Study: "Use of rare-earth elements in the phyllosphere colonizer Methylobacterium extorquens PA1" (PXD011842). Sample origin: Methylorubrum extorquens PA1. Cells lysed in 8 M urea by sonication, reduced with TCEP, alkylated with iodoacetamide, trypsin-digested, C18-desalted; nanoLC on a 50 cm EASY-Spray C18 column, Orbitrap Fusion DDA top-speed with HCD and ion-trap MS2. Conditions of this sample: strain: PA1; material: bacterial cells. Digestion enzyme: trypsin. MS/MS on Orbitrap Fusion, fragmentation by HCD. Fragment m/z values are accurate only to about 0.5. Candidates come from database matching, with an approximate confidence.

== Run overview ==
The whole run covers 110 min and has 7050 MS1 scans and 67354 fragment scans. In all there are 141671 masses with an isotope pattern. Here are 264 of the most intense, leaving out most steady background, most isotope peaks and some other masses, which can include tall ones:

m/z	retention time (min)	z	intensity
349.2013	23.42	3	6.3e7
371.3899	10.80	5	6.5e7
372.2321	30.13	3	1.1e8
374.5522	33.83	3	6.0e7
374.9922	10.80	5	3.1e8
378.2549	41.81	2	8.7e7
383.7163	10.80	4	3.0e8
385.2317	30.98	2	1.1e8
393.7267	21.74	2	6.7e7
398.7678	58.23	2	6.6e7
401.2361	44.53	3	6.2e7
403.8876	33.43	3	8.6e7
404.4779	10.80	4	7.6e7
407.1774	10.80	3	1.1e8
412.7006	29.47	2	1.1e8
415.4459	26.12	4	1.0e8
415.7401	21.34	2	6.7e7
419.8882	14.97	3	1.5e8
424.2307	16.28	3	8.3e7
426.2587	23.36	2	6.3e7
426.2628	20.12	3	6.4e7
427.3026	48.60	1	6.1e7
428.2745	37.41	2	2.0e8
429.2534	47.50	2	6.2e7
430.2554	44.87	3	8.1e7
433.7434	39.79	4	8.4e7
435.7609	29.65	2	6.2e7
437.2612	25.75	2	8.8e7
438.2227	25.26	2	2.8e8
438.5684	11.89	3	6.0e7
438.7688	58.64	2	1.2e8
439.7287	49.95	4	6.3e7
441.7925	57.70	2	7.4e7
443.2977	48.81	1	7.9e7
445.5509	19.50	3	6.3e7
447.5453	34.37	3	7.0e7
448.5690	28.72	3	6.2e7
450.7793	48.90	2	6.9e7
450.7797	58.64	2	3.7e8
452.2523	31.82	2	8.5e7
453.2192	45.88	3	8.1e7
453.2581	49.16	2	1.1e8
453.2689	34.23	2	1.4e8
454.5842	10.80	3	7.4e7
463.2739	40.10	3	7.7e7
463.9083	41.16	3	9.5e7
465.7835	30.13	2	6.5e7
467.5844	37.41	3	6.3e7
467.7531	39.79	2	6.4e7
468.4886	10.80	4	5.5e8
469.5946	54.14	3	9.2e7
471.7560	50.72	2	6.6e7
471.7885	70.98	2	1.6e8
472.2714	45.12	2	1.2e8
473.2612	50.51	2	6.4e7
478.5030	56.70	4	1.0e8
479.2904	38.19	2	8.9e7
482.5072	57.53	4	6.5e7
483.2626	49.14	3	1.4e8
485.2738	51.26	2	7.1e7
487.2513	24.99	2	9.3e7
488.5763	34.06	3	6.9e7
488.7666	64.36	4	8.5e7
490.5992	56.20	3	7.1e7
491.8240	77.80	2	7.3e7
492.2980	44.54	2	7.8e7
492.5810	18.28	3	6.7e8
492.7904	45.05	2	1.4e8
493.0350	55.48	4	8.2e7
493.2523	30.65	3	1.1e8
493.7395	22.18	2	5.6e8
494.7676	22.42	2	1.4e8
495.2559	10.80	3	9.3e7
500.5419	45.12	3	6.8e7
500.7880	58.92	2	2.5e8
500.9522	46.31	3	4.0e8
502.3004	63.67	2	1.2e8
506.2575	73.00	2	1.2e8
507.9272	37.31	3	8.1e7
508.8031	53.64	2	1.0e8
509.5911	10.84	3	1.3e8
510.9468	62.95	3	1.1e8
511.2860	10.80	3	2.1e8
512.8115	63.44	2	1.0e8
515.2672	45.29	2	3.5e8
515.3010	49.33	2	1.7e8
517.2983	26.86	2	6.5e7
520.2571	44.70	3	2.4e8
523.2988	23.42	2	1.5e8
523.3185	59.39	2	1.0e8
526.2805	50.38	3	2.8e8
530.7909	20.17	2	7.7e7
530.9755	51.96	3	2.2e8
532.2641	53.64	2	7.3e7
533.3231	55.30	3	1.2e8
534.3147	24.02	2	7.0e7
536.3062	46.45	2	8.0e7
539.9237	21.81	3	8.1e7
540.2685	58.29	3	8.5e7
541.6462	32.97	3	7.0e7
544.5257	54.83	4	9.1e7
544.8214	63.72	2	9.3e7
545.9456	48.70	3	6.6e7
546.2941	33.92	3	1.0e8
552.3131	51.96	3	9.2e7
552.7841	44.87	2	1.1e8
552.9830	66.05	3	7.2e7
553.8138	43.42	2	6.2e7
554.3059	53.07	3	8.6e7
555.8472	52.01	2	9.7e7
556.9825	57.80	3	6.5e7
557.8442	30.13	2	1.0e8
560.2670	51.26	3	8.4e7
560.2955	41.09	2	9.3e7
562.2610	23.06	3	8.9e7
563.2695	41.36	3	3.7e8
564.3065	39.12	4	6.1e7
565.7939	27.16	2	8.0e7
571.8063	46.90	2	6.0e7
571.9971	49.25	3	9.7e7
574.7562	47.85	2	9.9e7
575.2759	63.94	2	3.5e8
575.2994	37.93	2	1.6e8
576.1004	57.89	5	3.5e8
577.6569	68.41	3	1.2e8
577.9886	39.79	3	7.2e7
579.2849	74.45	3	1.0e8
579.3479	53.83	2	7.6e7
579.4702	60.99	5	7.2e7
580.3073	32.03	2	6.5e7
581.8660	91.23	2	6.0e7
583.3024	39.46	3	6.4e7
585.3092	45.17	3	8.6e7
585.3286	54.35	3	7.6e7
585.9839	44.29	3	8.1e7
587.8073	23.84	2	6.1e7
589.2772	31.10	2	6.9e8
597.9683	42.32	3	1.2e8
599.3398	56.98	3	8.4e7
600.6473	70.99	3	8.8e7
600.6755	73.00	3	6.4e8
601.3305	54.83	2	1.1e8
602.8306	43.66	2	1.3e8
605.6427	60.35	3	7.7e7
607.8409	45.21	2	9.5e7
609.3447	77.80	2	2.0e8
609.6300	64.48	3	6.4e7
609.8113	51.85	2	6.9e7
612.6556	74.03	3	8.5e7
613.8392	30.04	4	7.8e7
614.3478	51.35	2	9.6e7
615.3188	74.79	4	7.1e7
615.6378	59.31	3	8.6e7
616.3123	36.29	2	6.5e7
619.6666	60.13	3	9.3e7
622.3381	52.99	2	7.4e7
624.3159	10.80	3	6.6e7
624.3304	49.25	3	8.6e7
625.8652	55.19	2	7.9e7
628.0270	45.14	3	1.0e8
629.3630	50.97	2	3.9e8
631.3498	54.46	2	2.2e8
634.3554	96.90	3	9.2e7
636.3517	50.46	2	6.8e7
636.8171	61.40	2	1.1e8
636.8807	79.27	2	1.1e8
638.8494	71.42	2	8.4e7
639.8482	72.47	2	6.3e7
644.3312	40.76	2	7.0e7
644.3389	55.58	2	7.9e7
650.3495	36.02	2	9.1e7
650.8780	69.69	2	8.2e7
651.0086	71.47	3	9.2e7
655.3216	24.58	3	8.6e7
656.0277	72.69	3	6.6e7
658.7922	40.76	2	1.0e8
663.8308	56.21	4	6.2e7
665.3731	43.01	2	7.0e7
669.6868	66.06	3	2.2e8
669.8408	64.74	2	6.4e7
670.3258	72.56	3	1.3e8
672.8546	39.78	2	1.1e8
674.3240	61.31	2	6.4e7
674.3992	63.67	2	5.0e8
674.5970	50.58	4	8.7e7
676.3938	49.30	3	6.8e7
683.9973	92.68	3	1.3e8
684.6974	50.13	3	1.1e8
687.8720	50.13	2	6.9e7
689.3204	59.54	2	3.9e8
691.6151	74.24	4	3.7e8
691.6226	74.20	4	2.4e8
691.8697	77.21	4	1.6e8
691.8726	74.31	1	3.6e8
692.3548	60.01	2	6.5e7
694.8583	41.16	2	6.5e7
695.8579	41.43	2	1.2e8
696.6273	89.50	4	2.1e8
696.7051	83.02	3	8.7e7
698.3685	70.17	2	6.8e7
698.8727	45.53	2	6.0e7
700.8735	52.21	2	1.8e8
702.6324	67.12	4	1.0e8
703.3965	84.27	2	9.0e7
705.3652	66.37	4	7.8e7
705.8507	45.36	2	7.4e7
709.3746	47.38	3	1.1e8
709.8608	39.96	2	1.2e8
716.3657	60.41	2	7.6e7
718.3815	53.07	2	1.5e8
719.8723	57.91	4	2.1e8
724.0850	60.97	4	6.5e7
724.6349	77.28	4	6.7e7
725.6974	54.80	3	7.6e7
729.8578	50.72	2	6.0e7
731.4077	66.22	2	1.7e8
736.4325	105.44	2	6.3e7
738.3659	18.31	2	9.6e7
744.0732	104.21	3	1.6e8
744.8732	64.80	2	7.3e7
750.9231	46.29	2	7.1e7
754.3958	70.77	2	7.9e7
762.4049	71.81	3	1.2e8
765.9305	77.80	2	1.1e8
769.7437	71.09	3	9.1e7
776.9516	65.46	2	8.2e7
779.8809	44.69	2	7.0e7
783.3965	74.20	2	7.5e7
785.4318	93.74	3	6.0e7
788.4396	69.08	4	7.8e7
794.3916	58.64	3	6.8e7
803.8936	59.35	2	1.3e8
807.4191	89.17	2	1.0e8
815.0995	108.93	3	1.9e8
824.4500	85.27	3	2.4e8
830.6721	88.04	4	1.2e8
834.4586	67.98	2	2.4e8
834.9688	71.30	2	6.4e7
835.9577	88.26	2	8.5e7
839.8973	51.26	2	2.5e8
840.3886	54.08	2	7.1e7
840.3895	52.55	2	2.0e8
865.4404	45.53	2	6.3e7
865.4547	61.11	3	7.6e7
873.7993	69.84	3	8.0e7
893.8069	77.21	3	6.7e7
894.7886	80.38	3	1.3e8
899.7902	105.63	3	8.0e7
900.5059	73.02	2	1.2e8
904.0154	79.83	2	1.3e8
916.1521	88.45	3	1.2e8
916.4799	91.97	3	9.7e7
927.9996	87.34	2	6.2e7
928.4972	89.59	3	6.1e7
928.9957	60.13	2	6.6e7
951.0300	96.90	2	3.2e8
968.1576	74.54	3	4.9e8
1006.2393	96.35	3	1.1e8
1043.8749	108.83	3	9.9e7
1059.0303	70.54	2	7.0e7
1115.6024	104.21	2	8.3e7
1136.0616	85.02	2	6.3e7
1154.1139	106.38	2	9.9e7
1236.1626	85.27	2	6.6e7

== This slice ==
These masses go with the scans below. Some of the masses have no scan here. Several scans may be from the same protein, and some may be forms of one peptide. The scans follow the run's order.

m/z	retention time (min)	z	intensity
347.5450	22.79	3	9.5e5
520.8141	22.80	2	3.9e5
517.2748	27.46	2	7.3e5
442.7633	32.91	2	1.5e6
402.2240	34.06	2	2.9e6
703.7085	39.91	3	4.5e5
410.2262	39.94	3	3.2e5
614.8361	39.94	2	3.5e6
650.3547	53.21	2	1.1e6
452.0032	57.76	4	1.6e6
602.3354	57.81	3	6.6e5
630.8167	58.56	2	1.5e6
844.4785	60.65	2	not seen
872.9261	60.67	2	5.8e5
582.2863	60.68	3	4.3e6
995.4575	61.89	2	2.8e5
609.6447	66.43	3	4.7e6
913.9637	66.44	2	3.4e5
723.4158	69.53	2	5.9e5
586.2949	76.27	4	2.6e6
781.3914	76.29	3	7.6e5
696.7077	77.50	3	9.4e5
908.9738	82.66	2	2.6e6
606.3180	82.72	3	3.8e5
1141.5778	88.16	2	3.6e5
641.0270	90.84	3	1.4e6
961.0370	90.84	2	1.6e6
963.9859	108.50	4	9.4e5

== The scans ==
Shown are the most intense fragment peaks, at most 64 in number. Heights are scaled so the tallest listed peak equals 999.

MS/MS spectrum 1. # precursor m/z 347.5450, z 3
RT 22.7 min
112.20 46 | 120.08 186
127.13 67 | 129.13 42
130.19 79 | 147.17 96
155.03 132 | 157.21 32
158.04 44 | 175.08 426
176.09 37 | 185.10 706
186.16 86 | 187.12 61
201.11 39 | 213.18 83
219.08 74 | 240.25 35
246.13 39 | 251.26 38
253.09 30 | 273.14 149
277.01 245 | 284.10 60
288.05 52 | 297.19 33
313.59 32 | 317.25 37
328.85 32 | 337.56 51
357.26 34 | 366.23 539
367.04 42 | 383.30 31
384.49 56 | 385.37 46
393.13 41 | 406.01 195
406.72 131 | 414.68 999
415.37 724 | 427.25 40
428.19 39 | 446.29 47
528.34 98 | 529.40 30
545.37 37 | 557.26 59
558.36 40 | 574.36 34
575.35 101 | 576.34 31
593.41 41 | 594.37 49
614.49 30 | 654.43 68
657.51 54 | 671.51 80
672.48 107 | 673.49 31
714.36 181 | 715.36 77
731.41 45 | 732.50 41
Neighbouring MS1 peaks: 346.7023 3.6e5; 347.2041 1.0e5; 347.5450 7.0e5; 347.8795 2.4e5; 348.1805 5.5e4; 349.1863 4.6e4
Shortlist:
#1 VIPGETLRR	98%
Protein: Acetylornithine aminotransferase (argD, A0A2N9AL58, Methylorubrum extorquens)
Peak identities:
414.68 → y7²⁺
185.10 → a2
366.23 → y6²⁺
175.08 → y1
277.01 → y7³⁺
406.01 → y7-H2O²⁺
714.36 → y6-NH3
273.14 → y4²⁺
528.34 → y4-NH3
213.18 → b2
715.36 → y6-NH3 M+1
731.41 → y6
545.37 → y4
529.40 → y4-NH3 M+1

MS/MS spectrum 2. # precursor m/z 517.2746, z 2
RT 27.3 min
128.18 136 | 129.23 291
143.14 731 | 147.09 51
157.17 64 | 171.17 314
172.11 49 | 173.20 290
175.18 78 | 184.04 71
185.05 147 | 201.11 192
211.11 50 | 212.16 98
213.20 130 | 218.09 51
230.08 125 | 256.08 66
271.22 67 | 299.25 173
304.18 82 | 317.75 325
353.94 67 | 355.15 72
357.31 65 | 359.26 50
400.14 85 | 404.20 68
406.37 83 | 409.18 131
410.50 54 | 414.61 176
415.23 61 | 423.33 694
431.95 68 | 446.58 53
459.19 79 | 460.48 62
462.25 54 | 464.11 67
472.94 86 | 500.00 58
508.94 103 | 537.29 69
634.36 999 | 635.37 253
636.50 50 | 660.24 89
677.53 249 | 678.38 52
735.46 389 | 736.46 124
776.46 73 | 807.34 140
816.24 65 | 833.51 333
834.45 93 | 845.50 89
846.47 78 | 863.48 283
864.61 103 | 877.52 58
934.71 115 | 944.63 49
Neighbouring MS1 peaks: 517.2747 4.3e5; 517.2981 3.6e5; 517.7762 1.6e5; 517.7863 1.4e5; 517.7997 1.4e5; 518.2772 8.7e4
Shortlist:
#1 AVQTPQSFR	99%
Protein: a variant or close relative of Bifunctional enzyme IspD/IspF (ispDF, A0AAX3WBI1, Methylorubrum extorquens)
Peak identities:
634.36 → y5
143.14 → a2
423.33 → y7-H2O²⁺
735.46 → y6
317.75 → y5²⁺
171.17 → b2
863.48 → y7
635.37 → y5 M+1
299.25 → b3
409.18 → y3
736.46 → y6 M+1
864.61 → y7 M+1
845.50 → y7-H2O
472.94 → y8-H2O²⁺
400.14 → b4
304.18 → y2-H2O
175.18 → y1
537.29 → y4
271.22 → a3
157.17 → y1-H2O
944.63 → y8-H2O

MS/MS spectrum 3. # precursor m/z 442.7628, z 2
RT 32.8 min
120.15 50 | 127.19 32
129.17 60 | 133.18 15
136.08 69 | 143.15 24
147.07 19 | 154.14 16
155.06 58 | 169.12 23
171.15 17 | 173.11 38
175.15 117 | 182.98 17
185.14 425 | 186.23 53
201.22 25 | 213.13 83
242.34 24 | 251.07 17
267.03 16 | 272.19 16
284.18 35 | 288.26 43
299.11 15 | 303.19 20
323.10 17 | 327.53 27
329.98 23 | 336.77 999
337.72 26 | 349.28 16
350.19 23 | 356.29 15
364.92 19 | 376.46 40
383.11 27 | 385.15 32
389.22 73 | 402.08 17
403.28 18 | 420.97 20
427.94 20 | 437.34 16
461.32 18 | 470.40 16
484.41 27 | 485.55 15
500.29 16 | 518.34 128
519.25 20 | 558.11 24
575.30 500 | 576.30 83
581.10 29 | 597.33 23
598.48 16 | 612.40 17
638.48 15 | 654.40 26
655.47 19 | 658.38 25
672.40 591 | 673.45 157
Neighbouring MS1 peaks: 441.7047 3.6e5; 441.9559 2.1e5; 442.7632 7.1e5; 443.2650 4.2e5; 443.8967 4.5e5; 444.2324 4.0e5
Against scan 1, this peptide measures about 156.10 Da lighter. Shared peaks include scan 1's b2 and y1. Moved by the same mass, divided by the ion's charge: that scan's y4 to 389.22 (y3 here), y6 to 575.30 (y5 here), y7²⁺ to 336.77 (y6²⁺ here).
Shortlist:
#1 VIPGETLR	95%
Protein: Acetylornithine aminotransferase (argD, A0A2N9AL58, Methylorubrum extorquens)
Peak identities:
336.77 → y6²⁺
672.40 → y6
575.30 → y5
185.14 → a2
673.45 → y6 M+1
518.34 → y4
175.15 → y1
213.13 → b2
576.30 → y5 M+1
389.22 → y3
288.26 → y2
654.40 → y6-H2O
597.33 → b6
519.25 → y4 M+1

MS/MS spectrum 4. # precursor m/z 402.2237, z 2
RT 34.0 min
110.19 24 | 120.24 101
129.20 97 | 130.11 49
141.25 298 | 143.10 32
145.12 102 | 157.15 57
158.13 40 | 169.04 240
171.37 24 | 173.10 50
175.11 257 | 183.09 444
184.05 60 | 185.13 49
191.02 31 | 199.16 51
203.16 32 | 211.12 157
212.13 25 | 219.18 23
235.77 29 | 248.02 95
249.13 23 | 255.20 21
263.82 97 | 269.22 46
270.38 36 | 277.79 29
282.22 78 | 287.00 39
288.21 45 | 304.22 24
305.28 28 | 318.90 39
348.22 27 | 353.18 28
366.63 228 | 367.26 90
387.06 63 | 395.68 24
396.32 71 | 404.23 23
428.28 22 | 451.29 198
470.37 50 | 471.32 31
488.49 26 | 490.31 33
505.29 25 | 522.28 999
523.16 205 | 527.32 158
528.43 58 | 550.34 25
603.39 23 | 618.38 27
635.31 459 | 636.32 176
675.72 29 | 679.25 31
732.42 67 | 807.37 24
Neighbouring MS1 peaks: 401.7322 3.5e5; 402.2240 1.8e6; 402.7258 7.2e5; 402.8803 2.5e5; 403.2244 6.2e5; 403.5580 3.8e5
Shortlist:
#1 APIAFER	98%
Protein: Acetylornithine aminotransferase (argD, A0A2N9AL58, Methylorubrum extorquens)
Peak identities:
522.28 → y4
635.31 → y5
141.25 → a2
175.11 → y1
169.04 → b2
366.63 → y6²⁺
523.16 → y4 M+1
451.29 → y3
636.32 → y5 M+1
120.24 → immonium F
282.22 → b3
732.42 → y6
157.15 → y1-H2O
353.18 → b4
618.38 → y5-NH3
505.29 → y4-NH3
304.22 → y2

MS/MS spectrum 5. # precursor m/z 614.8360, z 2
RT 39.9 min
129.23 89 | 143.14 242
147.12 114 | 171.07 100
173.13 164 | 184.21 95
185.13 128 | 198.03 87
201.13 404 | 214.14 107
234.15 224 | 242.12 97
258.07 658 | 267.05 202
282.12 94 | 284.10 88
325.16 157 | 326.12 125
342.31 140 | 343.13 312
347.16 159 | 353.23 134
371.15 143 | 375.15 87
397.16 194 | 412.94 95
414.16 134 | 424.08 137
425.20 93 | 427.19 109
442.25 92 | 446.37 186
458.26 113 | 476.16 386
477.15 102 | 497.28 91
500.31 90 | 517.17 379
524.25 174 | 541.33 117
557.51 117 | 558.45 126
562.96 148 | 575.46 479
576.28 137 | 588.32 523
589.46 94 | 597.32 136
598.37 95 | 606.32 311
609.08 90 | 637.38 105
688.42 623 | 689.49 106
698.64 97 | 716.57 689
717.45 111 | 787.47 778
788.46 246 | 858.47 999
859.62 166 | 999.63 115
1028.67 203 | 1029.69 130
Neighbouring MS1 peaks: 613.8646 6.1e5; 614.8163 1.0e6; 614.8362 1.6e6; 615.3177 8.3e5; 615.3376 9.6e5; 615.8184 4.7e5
Shortlist:
#1 AEGLAAQAAATVR	99%
Protein: Bifunctional enzyme IspD/IspF (ispDF, A0AAX3WBI1, Methylorubrum extorquens)
Peak identities:
858.47 → y9
787.47 → y8
716.57 → y7
258.07 → b3
588.32 → y6
201.13 → b2
517.17 → y5
343.13 → a4
606.32 → prec-H2O²⁺
788.46 → y8 M+1
1028.67 → y11
446.37 → y4
859.62 → y9 M+1
173.13 → a2
371.15 → b4
414.16 → a5
353.23 → b4-H2O
1029.69 → y11 M+1
717.45 → y7 M+1
589.46 → y6 M+1
442.25 → b5
500.31 → y5-NH3
375.15 → y3

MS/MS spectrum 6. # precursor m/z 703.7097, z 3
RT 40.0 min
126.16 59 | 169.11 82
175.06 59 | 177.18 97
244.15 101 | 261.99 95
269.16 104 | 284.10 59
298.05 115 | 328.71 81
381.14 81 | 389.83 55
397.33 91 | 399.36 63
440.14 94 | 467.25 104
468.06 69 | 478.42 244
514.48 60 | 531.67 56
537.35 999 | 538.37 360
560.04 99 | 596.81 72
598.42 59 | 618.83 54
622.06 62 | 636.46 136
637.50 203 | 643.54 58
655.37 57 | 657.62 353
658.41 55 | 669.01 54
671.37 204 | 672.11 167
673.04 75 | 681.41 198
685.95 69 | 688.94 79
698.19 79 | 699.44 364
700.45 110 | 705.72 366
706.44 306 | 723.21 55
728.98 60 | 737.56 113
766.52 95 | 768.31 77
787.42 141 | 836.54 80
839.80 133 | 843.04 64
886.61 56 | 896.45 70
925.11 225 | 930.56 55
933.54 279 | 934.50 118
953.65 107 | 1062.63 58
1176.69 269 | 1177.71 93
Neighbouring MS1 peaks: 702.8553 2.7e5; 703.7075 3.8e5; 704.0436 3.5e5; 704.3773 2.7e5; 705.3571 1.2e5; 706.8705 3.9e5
Shortlist:
#1 RPSSAVTPPPADPAEVPPPAR	99%
Protein: Flagellar biosynthesis protein FliO (KEC54_14715, A0AAX3W8U3, Methylorubrum extorquens)
Peak identities:
537.35 → y5
705.72 → y14²⁺
699.44 → b7
538.37 → y5 M+1
657.62 → y13²⁺
933.54 → y9
1176.69 → b12
637.50 → b13²⁺
681.41 → b7-H2O
636.46 → y6
934.50 → y9 M+1
737.56 → b15²⁺
700.45 → b7 M+1
269.16 → y5²⁺
467.25 → y9²⁺
1177.71 → b12 M+1
836.54 → y8
175.06 → y1
598.42 → b6

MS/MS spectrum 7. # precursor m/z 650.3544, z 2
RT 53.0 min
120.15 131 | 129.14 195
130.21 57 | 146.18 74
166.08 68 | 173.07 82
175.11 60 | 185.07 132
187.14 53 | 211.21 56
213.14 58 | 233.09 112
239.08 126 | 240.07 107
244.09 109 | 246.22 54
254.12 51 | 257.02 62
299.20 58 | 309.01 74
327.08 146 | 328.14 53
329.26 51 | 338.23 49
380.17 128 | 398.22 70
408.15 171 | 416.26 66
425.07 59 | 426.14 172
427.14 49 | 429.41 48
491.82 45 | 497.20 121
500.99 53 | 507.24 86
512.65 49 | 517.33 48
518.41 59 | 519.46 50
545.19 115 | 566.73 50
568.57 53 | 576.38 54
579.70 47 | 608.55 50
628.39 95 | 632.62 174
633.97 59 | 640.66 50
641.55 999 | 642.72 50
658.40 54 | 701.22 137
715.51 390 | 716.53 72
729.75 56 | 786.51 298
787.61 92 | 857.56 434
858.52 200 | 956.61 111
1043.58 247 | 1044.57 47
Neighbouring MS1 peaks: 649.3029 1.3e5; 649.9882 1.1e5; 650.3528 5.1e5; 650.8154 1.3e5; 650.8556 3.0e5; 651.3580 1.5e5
Shortlist:
#1 QQSVAAGLEGLAR	99%
Protein: Bifunctional enzyme IspD/IspF (ispDF, A0AAX3WBI1, Methylorubrum extorquens)
Peak identities:
641.55 → prec-H2O²⁺
857.56 → y9
715.51 → y7
786.51 → y8
1043.58 → y11
858.52 → y9 M+1
426.14 → b4-NH3
327.08 → b3-NH3
239.08 → b2-H2O
497.20 → b5-NH3
956.61 → y10
787.61 → y8 M+1
716.53 → y7 M+1
398.22 → y4-H2O
416.26 → y4
175.11 → y1
658.40 → y6
246.22 → y2
427.14 → b4-NH3 M+1
429.41 → y9²⁺
1044.57 → y11 M+1

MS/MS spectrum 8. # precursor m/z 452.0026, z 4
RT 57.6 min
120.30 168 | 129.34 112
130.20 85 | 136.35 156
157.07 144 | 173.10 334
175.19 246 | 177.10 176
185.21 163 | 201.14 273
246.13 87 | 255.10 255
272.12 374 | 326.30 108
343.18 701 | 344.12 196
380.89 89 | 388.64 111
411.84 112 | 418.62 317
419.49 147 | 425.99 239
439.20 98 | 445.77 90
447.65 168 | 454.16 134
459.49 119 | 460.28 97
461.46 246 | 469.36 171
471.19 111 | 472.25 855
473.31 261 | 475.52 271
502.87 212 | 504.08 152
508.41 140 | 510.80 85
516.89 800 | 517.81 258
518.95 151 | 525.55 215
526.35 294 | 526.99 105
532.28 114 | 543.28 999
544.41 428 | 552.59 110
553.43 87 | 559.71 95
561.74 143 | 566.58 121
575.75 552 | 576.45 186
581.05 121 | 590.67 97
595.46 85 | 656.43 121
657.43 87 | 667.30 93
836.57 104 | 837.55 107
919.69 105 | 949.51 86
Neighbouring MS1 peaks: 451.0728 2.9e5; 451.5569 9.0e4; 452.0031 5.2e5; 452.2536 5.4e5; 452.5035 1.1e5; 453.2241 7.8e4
Shortlist:
#1 GGKIDHLDITVLAEAPR	99%
Protein: Bifunctional enzyme IspD/IspF (ispDF, A0AAX3WBI1, Methylorubrum extorquens)
Peak identities:
543.28 → y5
472.25 → y4
516.89 → b10-H2O²⁺
343.18 → y3
575.75 → b11²⁺
544.41 → y5 M+1
272.12 → y2
418.62 → b8²⁺
475.52 → b9²⁺
473.31 → y4 M+1
255.10 → y2-NH3
175.19 → y1
447.65 → prec-H2O⁴⁺
157.07 → y1-H2O
656.43 → y6
471.19 → b5
667.30 → b13²⁺
949.51 → b9

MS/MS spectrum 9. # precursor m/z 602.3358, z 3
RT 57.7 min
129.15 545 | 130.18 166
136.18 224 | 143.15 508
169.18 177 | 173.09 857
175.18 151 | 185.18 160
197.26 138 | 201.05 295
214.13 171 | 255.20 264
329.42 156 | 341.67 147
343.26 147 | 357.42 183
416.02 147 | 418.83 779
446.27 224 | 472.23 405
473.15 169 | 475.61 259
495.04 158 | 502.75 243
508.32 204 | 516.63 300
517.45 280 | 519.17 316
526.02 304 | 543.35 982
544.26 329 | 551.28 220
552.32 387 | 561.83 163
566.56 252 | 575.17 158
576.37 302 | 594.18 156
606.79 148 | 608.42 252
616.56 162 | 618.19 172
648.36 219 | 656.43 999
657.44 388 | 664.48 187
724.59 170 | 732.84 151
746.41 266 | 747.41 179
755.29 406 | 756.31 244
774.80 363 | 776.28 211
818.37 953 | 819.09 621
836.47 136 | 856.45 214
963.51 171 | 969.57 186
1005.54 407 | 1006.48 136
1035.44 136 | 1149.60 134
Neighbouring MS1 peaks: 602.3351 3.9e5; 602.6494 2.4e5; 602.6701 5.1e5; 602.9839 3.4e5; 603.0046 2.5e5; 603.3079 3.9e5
Same neutral mass as scan 8, at another charge and at about the same time. Shared peaks include that scan's b8²⁺, b9²⁺, y1, y3, y4, y5 and y6.
Shortlist:
#1 GGKIDHLDITVLAEAPR	99%
Protein: Bifunctional enzyme IspD/IspF (ispDF, A0AAX3WBI1, Methylorubrum extorquens)
Peak identities:
656.43 → y6
543.35 → y5
418.83 → b8²⁺
755.29 → y7
472.23 → y4
657.44 → y6 M+1
544.26 → y5 M+1
526.02 → b10²⁺
255.20 → y2-NH3
475.61 → b9²⁺
566.56 → b11-H2O²⁺
608.42 → b6
756.31 → y7 M+1
856.45 → y8
969.57 → y9
473.15 → y4 M+1
175.18 → y1
343.26 → y3
836.47 → b8
1149.60 → b11

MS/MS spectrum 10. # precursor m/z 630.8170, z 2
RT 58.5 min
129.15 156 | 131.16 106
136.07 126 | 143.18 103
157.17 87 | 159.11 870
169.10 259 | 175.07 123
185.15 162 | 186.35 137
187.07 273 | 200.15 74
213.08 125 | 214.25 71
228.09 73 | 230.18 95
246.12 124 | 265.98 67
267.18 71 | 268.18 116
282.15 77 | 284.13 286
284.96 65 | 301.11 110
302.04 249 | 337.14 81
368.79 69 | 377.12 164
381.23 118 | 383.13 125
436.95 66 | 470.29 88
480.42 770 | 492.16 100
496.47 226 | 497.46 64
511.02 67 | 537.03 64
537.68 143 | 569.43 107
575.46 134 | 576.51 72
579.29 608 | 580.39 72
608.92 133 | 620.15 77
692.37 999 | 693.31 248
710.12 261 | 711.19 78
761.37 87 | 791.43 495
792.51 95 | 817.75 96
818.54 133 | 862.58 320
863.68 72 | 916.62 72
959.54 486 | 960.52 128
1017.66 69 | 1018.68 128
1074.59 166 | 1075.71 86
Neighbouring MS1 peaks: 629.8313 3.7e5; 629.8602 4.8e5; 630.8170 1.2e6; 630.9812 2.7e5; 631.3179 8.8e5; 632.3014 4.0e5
Shortlist:
#1 SVDPAVLSDMAR	99%
Protein: Flagellar biosynthesis protein FliO (KEC54_14715, A0AAX3W8U3, Methylorubrum extorquens)
Peak identities:
692.37 → y6
159.11 → a2
480.42 → y9²⁺
579.29 → y5
791.43 → y7
959.54 → y9
862.58 → y8
284.13 → b3-H2O
187.07 → b2
169.10 → b2-H2O
302.04 → b3
693.31 → y6 M+1
1074.59 → y10
377.12 → y3
960.52 → y9 M+1
246.12 → y2
175.07 → y1
381.23 → b4-H2O
569.43 → b6
492.16 → y4
792.51 → y7 M+1
470.29 → b5
157.17 → y1-H2O
1075.71 → y10 M+1
228.09 → y2-H2O
580.39 → y5 M+1
863.68 → y8 M+1

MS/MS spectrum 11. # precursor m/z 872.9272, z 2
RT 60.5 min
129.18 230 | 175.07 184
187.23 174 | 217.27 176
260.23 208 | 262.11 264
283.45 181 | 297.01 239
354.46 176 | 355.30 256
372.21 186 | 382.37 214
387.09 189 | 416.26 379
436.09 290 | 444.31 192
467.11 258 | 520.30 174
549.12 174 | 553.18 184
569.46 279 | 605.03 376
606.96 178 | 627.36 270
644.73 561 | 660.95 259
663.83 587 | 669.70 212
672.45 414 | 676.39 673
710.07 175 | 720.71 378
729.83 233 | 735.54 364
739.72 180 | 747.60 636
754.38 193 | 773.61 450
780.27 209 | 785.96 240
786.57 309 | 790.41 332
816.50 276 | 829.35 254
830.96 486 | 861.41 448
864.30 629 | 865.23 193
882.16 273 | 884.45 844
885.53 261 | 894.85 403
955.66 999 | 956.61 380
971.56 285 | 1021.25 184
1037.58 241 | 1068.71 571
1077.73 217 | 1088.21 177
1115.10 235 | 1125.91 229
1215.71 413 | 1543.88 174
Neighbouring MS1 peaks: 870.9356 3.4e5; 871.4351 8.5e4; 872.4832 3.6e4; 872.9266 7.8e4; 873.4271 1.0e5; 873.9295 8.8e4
Shortlist:
#1 GAASDQFLAHAC[Carbamidomethyl]ELVR	99%
Protein: Bifunctional enzyme IspD/IspF (ispDF, A0AAX3WBI1, Methylorubrum extorquens)
Peak identities:
955.66 → y8
884.45 → y7
676.39 → y5
747.60 → y6
864.30 → prec-H2O²⁺
1068.71 → y9
773.61 → y13²⁺
861.41 → b9
672.45 → y11²⁺
1215.71 → y10
956.61 → y8 M+1
790.41 → b8
885.53 → y7 M+1
785.96 → b15²⁺
729.83 → y12²⁺
129.18 → b2
175.07 → y1

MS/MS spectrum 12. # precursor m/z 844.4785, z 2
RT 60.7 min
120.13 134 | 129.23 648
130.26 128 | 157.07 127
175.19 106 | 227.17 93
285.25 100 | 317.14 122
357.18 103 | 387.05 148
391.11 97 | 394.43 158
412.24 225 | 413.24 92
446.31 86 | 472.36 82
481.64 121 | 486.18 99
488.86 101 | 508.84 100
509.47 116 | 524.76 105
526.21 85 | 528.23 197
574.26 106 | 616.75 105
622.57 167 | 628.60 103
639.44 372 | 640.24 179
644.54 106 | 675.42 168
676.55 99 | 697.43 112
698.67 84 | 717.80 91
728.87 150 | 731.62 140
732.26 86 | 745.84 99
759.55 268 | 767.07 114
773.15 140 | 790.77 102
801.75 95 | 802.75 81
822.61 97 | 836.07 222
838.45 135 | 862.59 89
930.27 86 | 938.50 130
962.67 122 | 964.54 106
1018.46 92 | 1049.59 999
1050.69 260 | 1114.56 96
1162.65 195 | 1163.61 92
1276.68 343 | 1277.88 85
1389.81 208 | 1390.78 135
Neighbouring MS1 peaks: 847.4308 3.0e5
Shortlist:
#1 GLKLNLPNTTFTAAAR	99%
Protein: Acetylornithine aminotransferase (argD, A0A2N9AL58, Methylorubrum extorquens)
Peak identities:
1049.59 → y10
639.44 → b6
1276.68 → y12
759.55 → y14²⁺
1050.69 → y10 M+1
412.24 → b4
1389.81 → y13
1162.65 → y11
640.24 → b6 M+1
838.45 → y8
1390.78 → y13 M+1
120.13 → immonium F
157.07 → y1-H2O
317.14 → y3
175.19 → y1
1163.61 → y11 M+1
526.21 → b5

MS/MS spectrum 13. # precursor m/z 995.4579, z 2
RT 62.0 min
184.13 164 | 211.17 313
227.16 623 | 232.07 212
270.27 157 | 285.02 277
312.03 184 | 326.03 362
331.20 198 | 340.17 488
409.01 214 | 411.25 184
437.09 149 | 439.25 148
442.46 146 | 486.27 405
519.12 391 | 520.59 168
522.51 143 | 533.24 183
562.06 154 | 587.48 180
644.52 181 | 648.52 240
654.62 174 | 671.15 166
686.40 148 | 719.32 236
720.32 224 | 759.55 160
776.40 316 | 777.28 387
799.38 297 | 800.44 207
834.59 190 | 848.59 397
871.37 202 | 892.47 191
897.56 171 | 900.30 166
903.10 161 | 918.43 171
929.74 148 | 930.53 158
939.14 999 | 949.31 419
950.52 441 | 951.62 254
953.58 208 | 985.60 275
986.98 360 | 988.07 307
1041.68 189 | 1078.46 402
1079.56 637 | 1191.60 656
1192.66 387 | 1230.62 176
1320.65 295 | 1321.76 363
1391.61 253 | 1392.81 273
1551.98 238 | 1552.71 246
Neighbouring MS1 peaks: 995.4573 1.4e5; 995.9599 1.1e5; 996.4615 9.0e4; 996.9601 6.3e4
Shortlist:
#1 LPEVC[Carbamidomethyl]AELETEAETNER	99%
Protein: Bifunctional enzyme IspD/IspF (ispDF, A0AAX3WBI1, Methylorubrum extorquens)
Peak identities:
939.14 → y16²⁺
1191.60 → y10
340.17 → b3
949.31 → y8
1078.46 → y9
848.59 → y7
519.12 → y4
1192.66 → y10 M+1
776.40 → y13²⁺
211.17 → b2
799.38 → b7
1320.65 → y11
1392.81 → y12 M+1
1391.61 → y12
719.32 → y6
411.25 → a4
587.48 → y10-H2O²⁺
439.25 → b4

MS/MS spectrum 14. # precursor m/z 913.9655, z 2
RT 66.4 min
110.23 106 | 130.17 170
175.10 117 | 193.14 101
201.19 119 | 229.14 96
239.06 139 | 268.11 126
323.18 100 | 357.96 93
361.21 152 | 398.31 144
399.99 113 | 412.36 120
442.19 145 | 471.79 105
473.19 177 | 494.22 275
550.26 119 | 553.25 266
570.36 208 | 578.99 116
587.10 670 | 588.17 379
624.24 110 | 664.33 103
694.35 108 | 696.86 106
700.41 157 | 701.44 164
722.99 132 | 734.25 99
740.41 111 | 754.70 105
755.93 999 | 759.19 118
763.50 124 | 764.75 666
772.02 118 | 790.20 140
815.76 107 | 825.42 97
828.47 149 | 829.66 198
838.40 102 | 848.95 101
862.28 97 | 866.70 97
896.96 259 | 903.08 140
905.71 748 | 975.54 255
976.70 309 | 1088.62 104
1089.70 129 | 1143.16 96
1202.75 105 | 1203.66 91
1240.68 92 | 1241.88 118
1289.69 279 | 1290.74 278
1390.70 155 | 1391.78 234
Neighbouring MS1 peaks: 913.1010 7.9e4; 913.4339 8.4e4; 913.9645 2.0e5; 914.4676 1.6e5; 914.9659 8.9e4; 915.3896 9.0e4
Shortlist:
#1 LWHTSNLFQIPEGER	99%
Protein: Acetylornithine aminotransferase (argD, A0A2N9AL58, Methylorubrum extorquens)
Peak identities:
764.75 → y13²⁺
1289.69 → y11
1290.74 → y11 M+1
975.54 → y8
473.19 → y4-NH3
700.41 → y6
1390.70 → y12
361.21 → y3
828.47 → y7
175.10 → y1
110.23 → immonium H
1202.75 → y10
1088.62 → y9
1240.68 → b10
1203.66 → y10 M+1

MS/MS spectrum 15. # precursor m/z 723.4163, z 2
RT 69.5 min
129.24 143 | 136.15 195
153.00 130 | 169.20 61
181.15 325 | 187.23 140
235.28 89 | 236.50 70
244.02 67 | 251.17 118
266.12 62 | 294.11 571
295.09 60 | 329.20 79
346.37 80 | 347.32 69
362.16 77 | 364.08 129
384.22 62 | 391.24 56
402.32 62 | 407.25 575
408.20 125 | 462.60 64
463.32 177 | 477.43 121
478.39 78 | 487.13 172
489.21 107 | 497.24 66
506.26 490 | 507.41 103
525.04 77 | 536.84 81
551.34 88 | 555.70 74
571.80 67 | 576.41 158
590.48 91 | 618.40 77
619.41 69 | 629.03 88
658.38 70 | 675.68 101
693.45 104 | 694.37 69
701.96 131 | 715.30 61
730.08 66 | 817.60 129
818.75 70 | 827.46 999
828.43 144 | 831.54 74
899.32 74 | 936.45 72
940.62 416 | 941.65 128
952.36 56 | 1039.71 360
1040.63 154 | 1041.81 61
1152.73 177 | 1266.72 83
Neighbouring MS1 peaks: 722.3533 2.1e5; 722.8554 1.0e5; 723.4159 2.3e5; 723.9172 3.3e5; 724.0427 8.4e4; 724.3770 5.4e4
Shortlist:
#1 [Carbamyl]-HLLVIPAGDNVVR	90%
Protein: Acetylornithine aminotransferase (argD, A0A2N9AL58, Methylorubrum extorquens)
Peak identities:
827.46 → y8
407.25 → b3
294.11 → b2
506.26 → b4
940.62 → y9
1039.71 → y10
181.15 → b1
1152.73 → y11
487.13 → y4
1040.63 → y10 M+1
828.43 → y8 M+1
153.00 → a1
941.65 → y9 M+1
408.20 → b3 M+1
507.41 → b4 M+1
266.12 → a2

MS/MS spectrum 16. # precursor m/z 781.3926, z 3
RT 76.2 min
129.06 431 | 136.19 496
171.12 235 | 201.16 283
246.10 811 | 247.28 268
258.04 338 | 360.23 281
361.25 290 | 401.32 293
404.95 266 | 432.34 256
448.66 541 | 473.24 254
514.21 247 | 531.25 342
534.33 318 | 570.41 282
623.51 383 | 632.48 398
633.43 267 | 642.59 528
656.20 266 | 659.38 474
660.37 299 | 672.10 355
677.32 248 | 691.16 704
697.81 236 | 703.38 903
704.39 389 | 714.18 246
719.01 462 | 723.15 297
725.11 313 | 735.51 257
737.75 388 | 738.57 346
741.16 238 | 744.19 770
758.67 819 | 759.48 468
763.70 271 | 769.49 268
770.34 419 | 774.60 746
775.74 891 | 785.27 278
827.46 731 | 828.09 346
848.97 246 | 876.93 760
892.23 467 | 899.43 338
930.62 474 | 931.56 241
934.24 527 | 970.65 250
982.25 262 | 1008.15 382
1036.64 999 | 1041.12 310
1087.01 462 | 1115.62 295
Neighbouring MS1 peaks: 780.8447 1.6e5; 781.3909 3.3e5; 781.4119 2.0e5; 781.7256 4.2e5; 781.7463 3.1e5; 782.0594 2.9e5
Shortlist:
#1 LGTGFDVHAFTEGDHVWLGGVK	99%
Protein: Bifunctional enzyme IspD/IspF (ispDF, A0AAX3WBI1, Methylorubrum extorquens)
Peak identities:
775.74 → prec-H2O³⁺
758.67 → y14²⁺ or y7
246.10 → y2
876.93 → y16²⁺
827.46 → b8
691.16 → y19³⁺
934.24 → y17²⁺
659.38 → y6
1087.01 → y20²⁺
129.06 → y1-H2O
723.15 → y13²⁺
360.23 → y4
473.24 → y5
171.12 → b2

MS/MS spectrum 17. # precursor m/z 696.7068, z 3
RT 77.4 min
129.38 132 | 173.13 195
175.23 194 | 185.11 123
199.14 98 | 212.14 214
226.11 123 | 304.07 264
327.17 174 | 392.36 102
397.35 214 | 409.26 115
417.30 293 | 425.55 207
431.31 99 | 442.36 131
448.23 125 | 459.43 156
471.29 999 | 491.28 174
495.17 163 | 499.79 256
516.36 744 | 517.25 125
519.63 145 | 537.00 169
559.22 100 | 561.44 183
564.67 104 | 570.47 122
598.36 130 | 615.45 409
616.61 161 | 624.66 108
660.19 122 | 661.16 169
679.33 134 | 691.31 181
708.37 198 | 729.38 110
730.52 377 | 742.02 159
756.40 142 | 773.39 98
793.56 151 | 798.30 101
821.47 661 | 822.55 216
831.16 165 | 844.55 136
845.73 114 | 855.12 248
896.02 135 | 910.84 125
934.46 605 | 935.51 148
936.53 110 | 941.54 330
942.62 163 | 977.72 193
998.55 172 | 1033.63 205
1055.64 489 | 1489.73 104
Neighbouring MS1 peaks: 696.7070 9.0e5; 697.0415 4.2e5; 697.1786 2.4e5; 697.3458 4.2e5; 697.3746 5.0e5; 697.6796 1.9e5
Shortlist:
#1 DNVEHLLLVGGPNDVVIER	99%
Protein: Flagellar biosynthesis protein FliO (KEC54_14715, A0AAX3W8U3, Methylorubrum extorquens)
Peak identities:
471.29 → y8²⁺
516.36 → y4
821.47 → b7
934.46 → b8
1055.64 → y10
615.45 → y5
730.52 → y6
941.54 → y8
417.30 → y3
304.07 → y2
499.79 → y9²⁺
822.55 → b7 M+1
212.14 → b2-H2O
1033.63 → b9
708.37 → b6
175.23 → y1
691.31 → b6-NH3 or y13²⁺
998.55 → y9
537.00 → b10-H2O²⁺
942.62 → y8 M+1
616.61 → y5 M+1
935.51 → b8 M+1
844.55 → y7
598.36 → y5-NH3

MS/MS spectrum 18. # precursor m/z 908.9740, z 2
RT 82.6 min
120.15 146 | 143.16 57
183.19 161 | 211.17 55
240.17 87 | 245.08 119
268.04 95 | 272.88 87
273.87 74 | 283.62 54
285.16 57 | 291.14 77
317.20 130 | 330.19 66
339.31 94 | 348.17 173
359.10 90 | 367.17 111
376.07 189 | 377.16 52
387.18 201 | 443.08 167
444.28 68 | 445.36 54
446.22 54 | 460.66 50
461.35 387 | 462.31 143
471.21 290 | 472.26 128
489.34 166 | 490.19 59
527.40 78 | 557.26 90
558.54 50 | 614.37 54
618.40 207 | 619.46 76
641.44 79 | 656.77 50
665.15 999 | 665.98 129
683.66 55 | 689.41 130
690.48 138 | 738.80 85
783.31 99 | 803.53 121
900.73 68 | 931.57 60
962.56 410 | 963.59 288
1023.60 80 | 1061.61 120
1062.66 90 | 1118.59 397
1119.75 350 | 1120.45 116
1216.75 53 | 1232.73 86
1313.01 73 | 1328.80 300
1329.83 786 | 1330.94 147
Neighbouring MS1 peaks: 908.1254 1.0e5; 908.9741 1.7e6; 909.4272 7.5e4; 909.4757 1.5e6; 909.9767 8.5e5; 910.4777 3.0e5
Shortlist:
#1 GIGGGFPLGVC[Carbamidomethyl]LATAEAAR	99%
Protein: Acetylornithine aminotransferase (argD, A0A2N9AL58, Methylorubrum extorquens)
Peak identities:
665.15 → y13²⁺
962.56 → y9
1118.59 → y11
461.35 → a6
1119.75 → y11 M+1
1328.80 → y13
471.21 → b6-H2O
963.59 → y9 M+1
618.40 → y6
489.34 → b6
120.15 → immonium F
317.20 → y3
689.41 → y7
1061.61 → y10
1062.66 → y10 M+1
738.80 → y14²⁺
619.46 → y6 M+1
490.19 → b6 M+1
285.16 → b4
143.16 → a2
211.17 → b3-NH3

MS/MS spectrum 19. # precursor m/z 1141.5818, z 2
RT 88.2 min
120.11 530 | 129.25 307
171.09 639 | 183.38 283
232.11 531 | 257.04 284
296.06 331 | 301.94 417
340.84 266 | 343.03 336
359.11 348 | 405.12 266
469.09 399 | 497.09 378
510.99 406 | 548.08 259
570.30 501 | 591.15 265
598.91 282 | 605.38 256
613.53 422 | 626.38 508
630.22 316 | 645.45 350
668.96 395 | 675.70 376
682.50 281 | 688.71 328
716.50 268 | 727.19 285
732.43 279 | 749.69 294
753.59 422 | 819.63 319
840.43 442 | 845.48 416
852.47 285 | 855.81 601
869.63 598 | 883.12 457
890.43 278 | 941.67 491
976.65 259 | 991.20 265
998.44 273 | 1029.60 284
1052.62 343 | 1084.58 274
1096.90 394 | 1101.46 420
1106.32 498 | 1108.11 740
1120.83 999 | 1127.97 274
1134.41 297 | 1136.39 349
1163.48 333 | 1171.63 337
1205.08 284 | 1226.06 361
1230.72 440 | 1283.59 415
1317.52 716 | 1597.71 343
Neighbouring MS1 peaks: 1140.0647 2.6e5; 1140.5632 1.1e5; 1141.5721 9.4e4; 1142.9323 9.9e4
Shortlist:
#1 ALC[Carbamidomethyl]EAHGLLLIMDEVQTGVGR	90%
Protein: Acetylornithine aminotransferase (argD, A0A2N9AL58, Methylorubrum extorquens)
Peak identities:
1317.52 → y12
869.63 → y16²⁺
232.11 → y2
1106.32 → y20²⁺
845.48 → y8
852.47 → b8
682.50 → b6
716.50 → y7
976.65 → b18²⁺

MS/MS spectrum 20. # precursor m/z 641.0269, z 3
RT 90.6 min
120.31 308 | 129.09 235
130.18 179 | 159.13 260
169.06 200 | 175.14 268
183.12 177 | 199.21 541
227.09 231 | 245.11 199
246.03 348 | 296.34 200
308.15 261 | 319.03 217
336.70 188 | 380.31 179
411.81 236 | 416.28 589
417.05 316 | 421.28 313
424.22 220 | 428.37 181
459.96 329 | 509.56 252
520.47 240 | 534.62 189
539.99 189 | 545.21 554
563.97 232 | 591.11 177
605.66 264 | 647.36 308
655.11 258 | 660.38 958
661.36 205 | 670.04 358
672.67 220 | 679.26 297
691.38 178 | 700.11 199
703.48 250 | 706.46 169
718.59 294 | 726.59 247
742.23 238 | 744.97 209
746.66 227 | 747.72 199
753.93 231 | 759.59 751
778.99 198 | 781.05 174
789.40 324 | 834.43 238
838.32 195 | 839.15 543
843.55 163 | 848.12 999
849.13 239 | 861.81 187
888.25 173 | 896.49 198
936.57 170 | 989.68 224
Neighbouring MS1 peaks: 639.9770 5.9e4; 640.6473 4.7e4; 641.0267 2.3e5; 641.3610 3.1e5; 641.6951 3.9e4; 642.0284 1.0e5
Shortlist:
#1 LLPPLIVGETEVDEAVAR	99%
Protein: a variant or close relative of Acetylornithine aminotransferase (argD, A0A2N9AL58, Methylorubrum extorquens)
Peak identities:
848.12 → y16²⁺
660.38 → y6
759.59 → y7
416.28 → y4
545.21 → y5
199.21 → a2
246.03 → y2
789.40 → b15²⁺
421.28 → b4
647.36 → b6
175.14 → y1
227.09 → b2
746.66 → b7
989.68 → y9
661.36 → y6 M+1
296.34 → a3
380.31 → y7²⁺
888.25 → y8

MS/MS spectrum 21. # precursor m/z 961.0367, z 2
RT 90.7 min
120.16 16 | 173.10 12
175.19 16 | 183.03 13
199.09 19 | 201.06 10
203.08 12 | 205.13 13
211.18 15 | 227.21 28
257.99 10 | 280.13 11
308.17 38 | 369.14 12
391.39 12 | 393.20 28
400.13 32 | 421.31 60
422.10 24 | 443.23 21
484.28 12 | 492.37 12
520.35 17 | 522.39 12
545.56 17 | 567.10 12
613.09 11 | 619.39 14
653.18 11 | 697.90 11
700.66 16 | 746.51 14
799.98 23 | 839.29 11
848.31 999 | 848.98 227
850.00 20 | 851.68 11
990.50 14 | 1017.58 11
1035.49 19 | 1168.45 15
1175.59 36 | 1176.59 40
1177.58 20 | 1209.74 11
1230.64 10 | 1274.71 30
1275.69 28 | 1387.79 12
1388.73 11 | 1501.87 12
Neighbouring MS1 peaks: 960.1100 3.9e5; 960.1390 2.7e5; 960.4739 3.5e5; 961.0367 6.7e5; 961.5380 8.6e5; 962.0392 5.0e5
Same neutral mass as scan 20, at another charge and at about the same time. Recurring here: that scan's b2, b4, y1 and y16²⁺.
Shortlist:
#1 LLPPLIVGETEVDEAVAR	90%
Protein: a variant or close relative of Acetylornithine aminotransferase (argD, A0A2N9AL58, Methylorubrum extorquens)
Peak identities:
848.31 → y16²⁺
421.31 → b4
1175.59 → y11
1274.71 → y12
393.20 → a4
1275.69 → y12 M+1
227.21 → b2
175.19 → y1

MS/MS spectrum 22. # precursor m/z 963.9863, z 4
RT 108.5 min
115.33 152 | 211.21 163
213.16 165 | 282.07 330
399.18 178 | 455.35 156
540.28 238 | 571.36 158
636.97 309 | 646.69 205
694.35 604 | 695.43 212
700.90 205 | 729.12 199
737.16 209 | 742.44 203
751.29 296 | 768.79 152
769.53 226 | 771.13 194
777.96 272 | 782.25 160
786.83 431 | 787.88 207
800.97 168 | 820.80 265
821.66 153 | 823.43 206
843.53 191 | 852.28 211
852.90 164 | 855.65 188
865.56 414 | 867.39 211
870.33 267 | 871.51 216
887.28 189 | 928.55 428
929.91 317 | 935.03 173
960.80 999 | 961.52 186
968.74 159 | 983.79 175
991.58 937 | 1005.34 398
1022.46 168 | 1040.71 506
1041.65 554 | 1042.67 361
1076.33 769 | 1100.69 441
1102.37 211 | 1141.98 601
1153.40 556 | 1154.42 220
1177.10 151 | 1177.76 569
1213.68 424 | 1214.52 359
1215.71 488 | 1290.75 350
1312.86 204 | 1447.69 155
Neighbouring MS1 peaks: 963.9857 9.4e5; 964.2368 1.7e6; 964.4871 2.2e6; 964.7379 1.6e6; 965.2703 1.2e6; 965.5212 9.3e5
Shortlist:
#1 GMTAGTHGTTFGGNPLAMAVGNAVLDVVLGDGFLAHVER	90%
Protein: Acetylornithine aminotransferase (argD, A0A2N9AL58, Methylorubrum extorquens)
Peak identities:
1076.33 → y21²⁺
694.35 → y20³⁺ or b15²⁺
1141.98 → y22²⁺
1040.71 → y20²⁺
1100.69 → y10
786.83 → b17²⁺
928.55 → y8
1213.68 → y11
1214.52 → y11 M+1
1290.75 → b14
751.29 → b16²⁺
870.33 → y16²⁺
820.80 → y15²⁺
540.28 → y4
852.28 → b18²⁺
1312.86 → y12
1022.46 → b22²⁺
1177.10 → y23²⁺

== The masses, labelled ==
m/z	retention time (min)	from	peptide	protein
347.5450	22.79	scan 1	VIPGETLRR	argD
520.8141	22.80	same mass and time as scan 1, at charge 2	VIPGETLRR	argD
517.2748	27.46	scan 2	AVQTPQSFR	a variant or close relative of ispDF
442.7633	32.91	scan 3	VIPGETLR	argD
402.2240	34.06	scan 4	APIAFER	argD
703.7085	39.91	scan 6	RPSSAVTPPPADPAEVPPPAR	Flagellar biosynthesis protein FliO (A0AAX3W8U3)
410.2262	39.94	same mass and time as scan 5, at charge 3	AEGLAAQAAATVR	ispDF
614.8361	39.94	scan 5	AEGLAAQAAATVR	ispDF
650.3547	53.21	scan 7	QQSVAAGLEGLAR	ispDF
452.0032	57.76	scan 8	GGKIDHLDITVLAEAPR	ispDF
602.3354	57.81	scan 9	GGKIDHLDITVLAEAPR	ispDF
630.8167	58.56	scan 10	SVDPAVLSDMAR	Flagellar biosynthesis protein FliO (A0AAX3W8U3)
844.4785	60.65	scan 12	GLKLNLPNTTFTAAAR	argD
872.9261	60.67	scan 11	GAASDQFLAHAC[Carbamidomethyl]ELVR	ispDF
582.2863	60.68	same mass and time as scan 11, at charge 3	GAASDQFLAHAC[Carbamidomethyl]ELVR	ispDF
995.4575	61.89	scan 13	LPEVC[Carbamidomethyl]AELETEAETNER	ispDF
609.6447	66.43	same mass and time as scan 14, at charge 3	LWHTSNLFQIPEGER	argD
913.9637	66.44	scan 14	LWHTSNLFQIPEGER	argD
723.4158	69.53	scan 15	[Carbamyl]-HLLVIPAGDNVVR	argD
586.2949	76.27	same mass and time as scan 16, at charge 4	LGTGFDVHAFTEGDHVWLGGVK	ispDF
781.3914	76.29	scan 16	LGTGFDVHAFTEGDHVWLGGVK	ispDF
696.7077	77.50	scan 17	DNVEHLLLVGGPNDVVIER	Flagellar biosynthesis protein FliO (A0AAX3W8U3)
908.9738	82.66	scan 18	GIGGGFPLGVC[Carbamidomethyl]LATAEAAR	argD
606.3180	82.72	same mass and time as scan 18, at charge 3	GIGGGFPLGVC[Carbamidomethyl]LATAEAAR	argD
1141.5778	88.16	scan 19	ALC[Carbamidomethyl]EAHGLLLIMDEVQTGVGR	argD
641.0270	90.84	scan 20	LLPPLIVGETEVDEAVAR	a variant or close relative of argD
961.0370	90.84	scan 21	LLPPLIVGETEVDEAVAR	a variant or close relative of argD
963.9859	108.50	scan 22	GMTAGTHGTTFGGNPLAMAVGNAVLDVVLGDGFLAHVER	argD

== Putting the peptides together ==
- Scans 1, 3, 4, 12, 14, 15, 18, 19, 20, 21 and 22: 10 peptides of Acetylornithine aminotransferase (argD, A0A2N9AL58, Methylorubrum extorquens) or of its close relatives.
- Scans 2, 5, 7, 8, 9, 11, 13 and 16: 7 peptides of Bifunctional enzyme IspD/IspF (ispDF, A0AAX3WBI1, Methylorubrum extorquens) or of its close relatives.
- Scans 6, 10 and 17: 3 peptides of Flagellar biosynthesis protein FliO (KEC54_14715, A0AAX3W8U3, Methylorubrum extorquens). These scans cover residues 107-125, 266-277 and 285-305 of its 439 residues.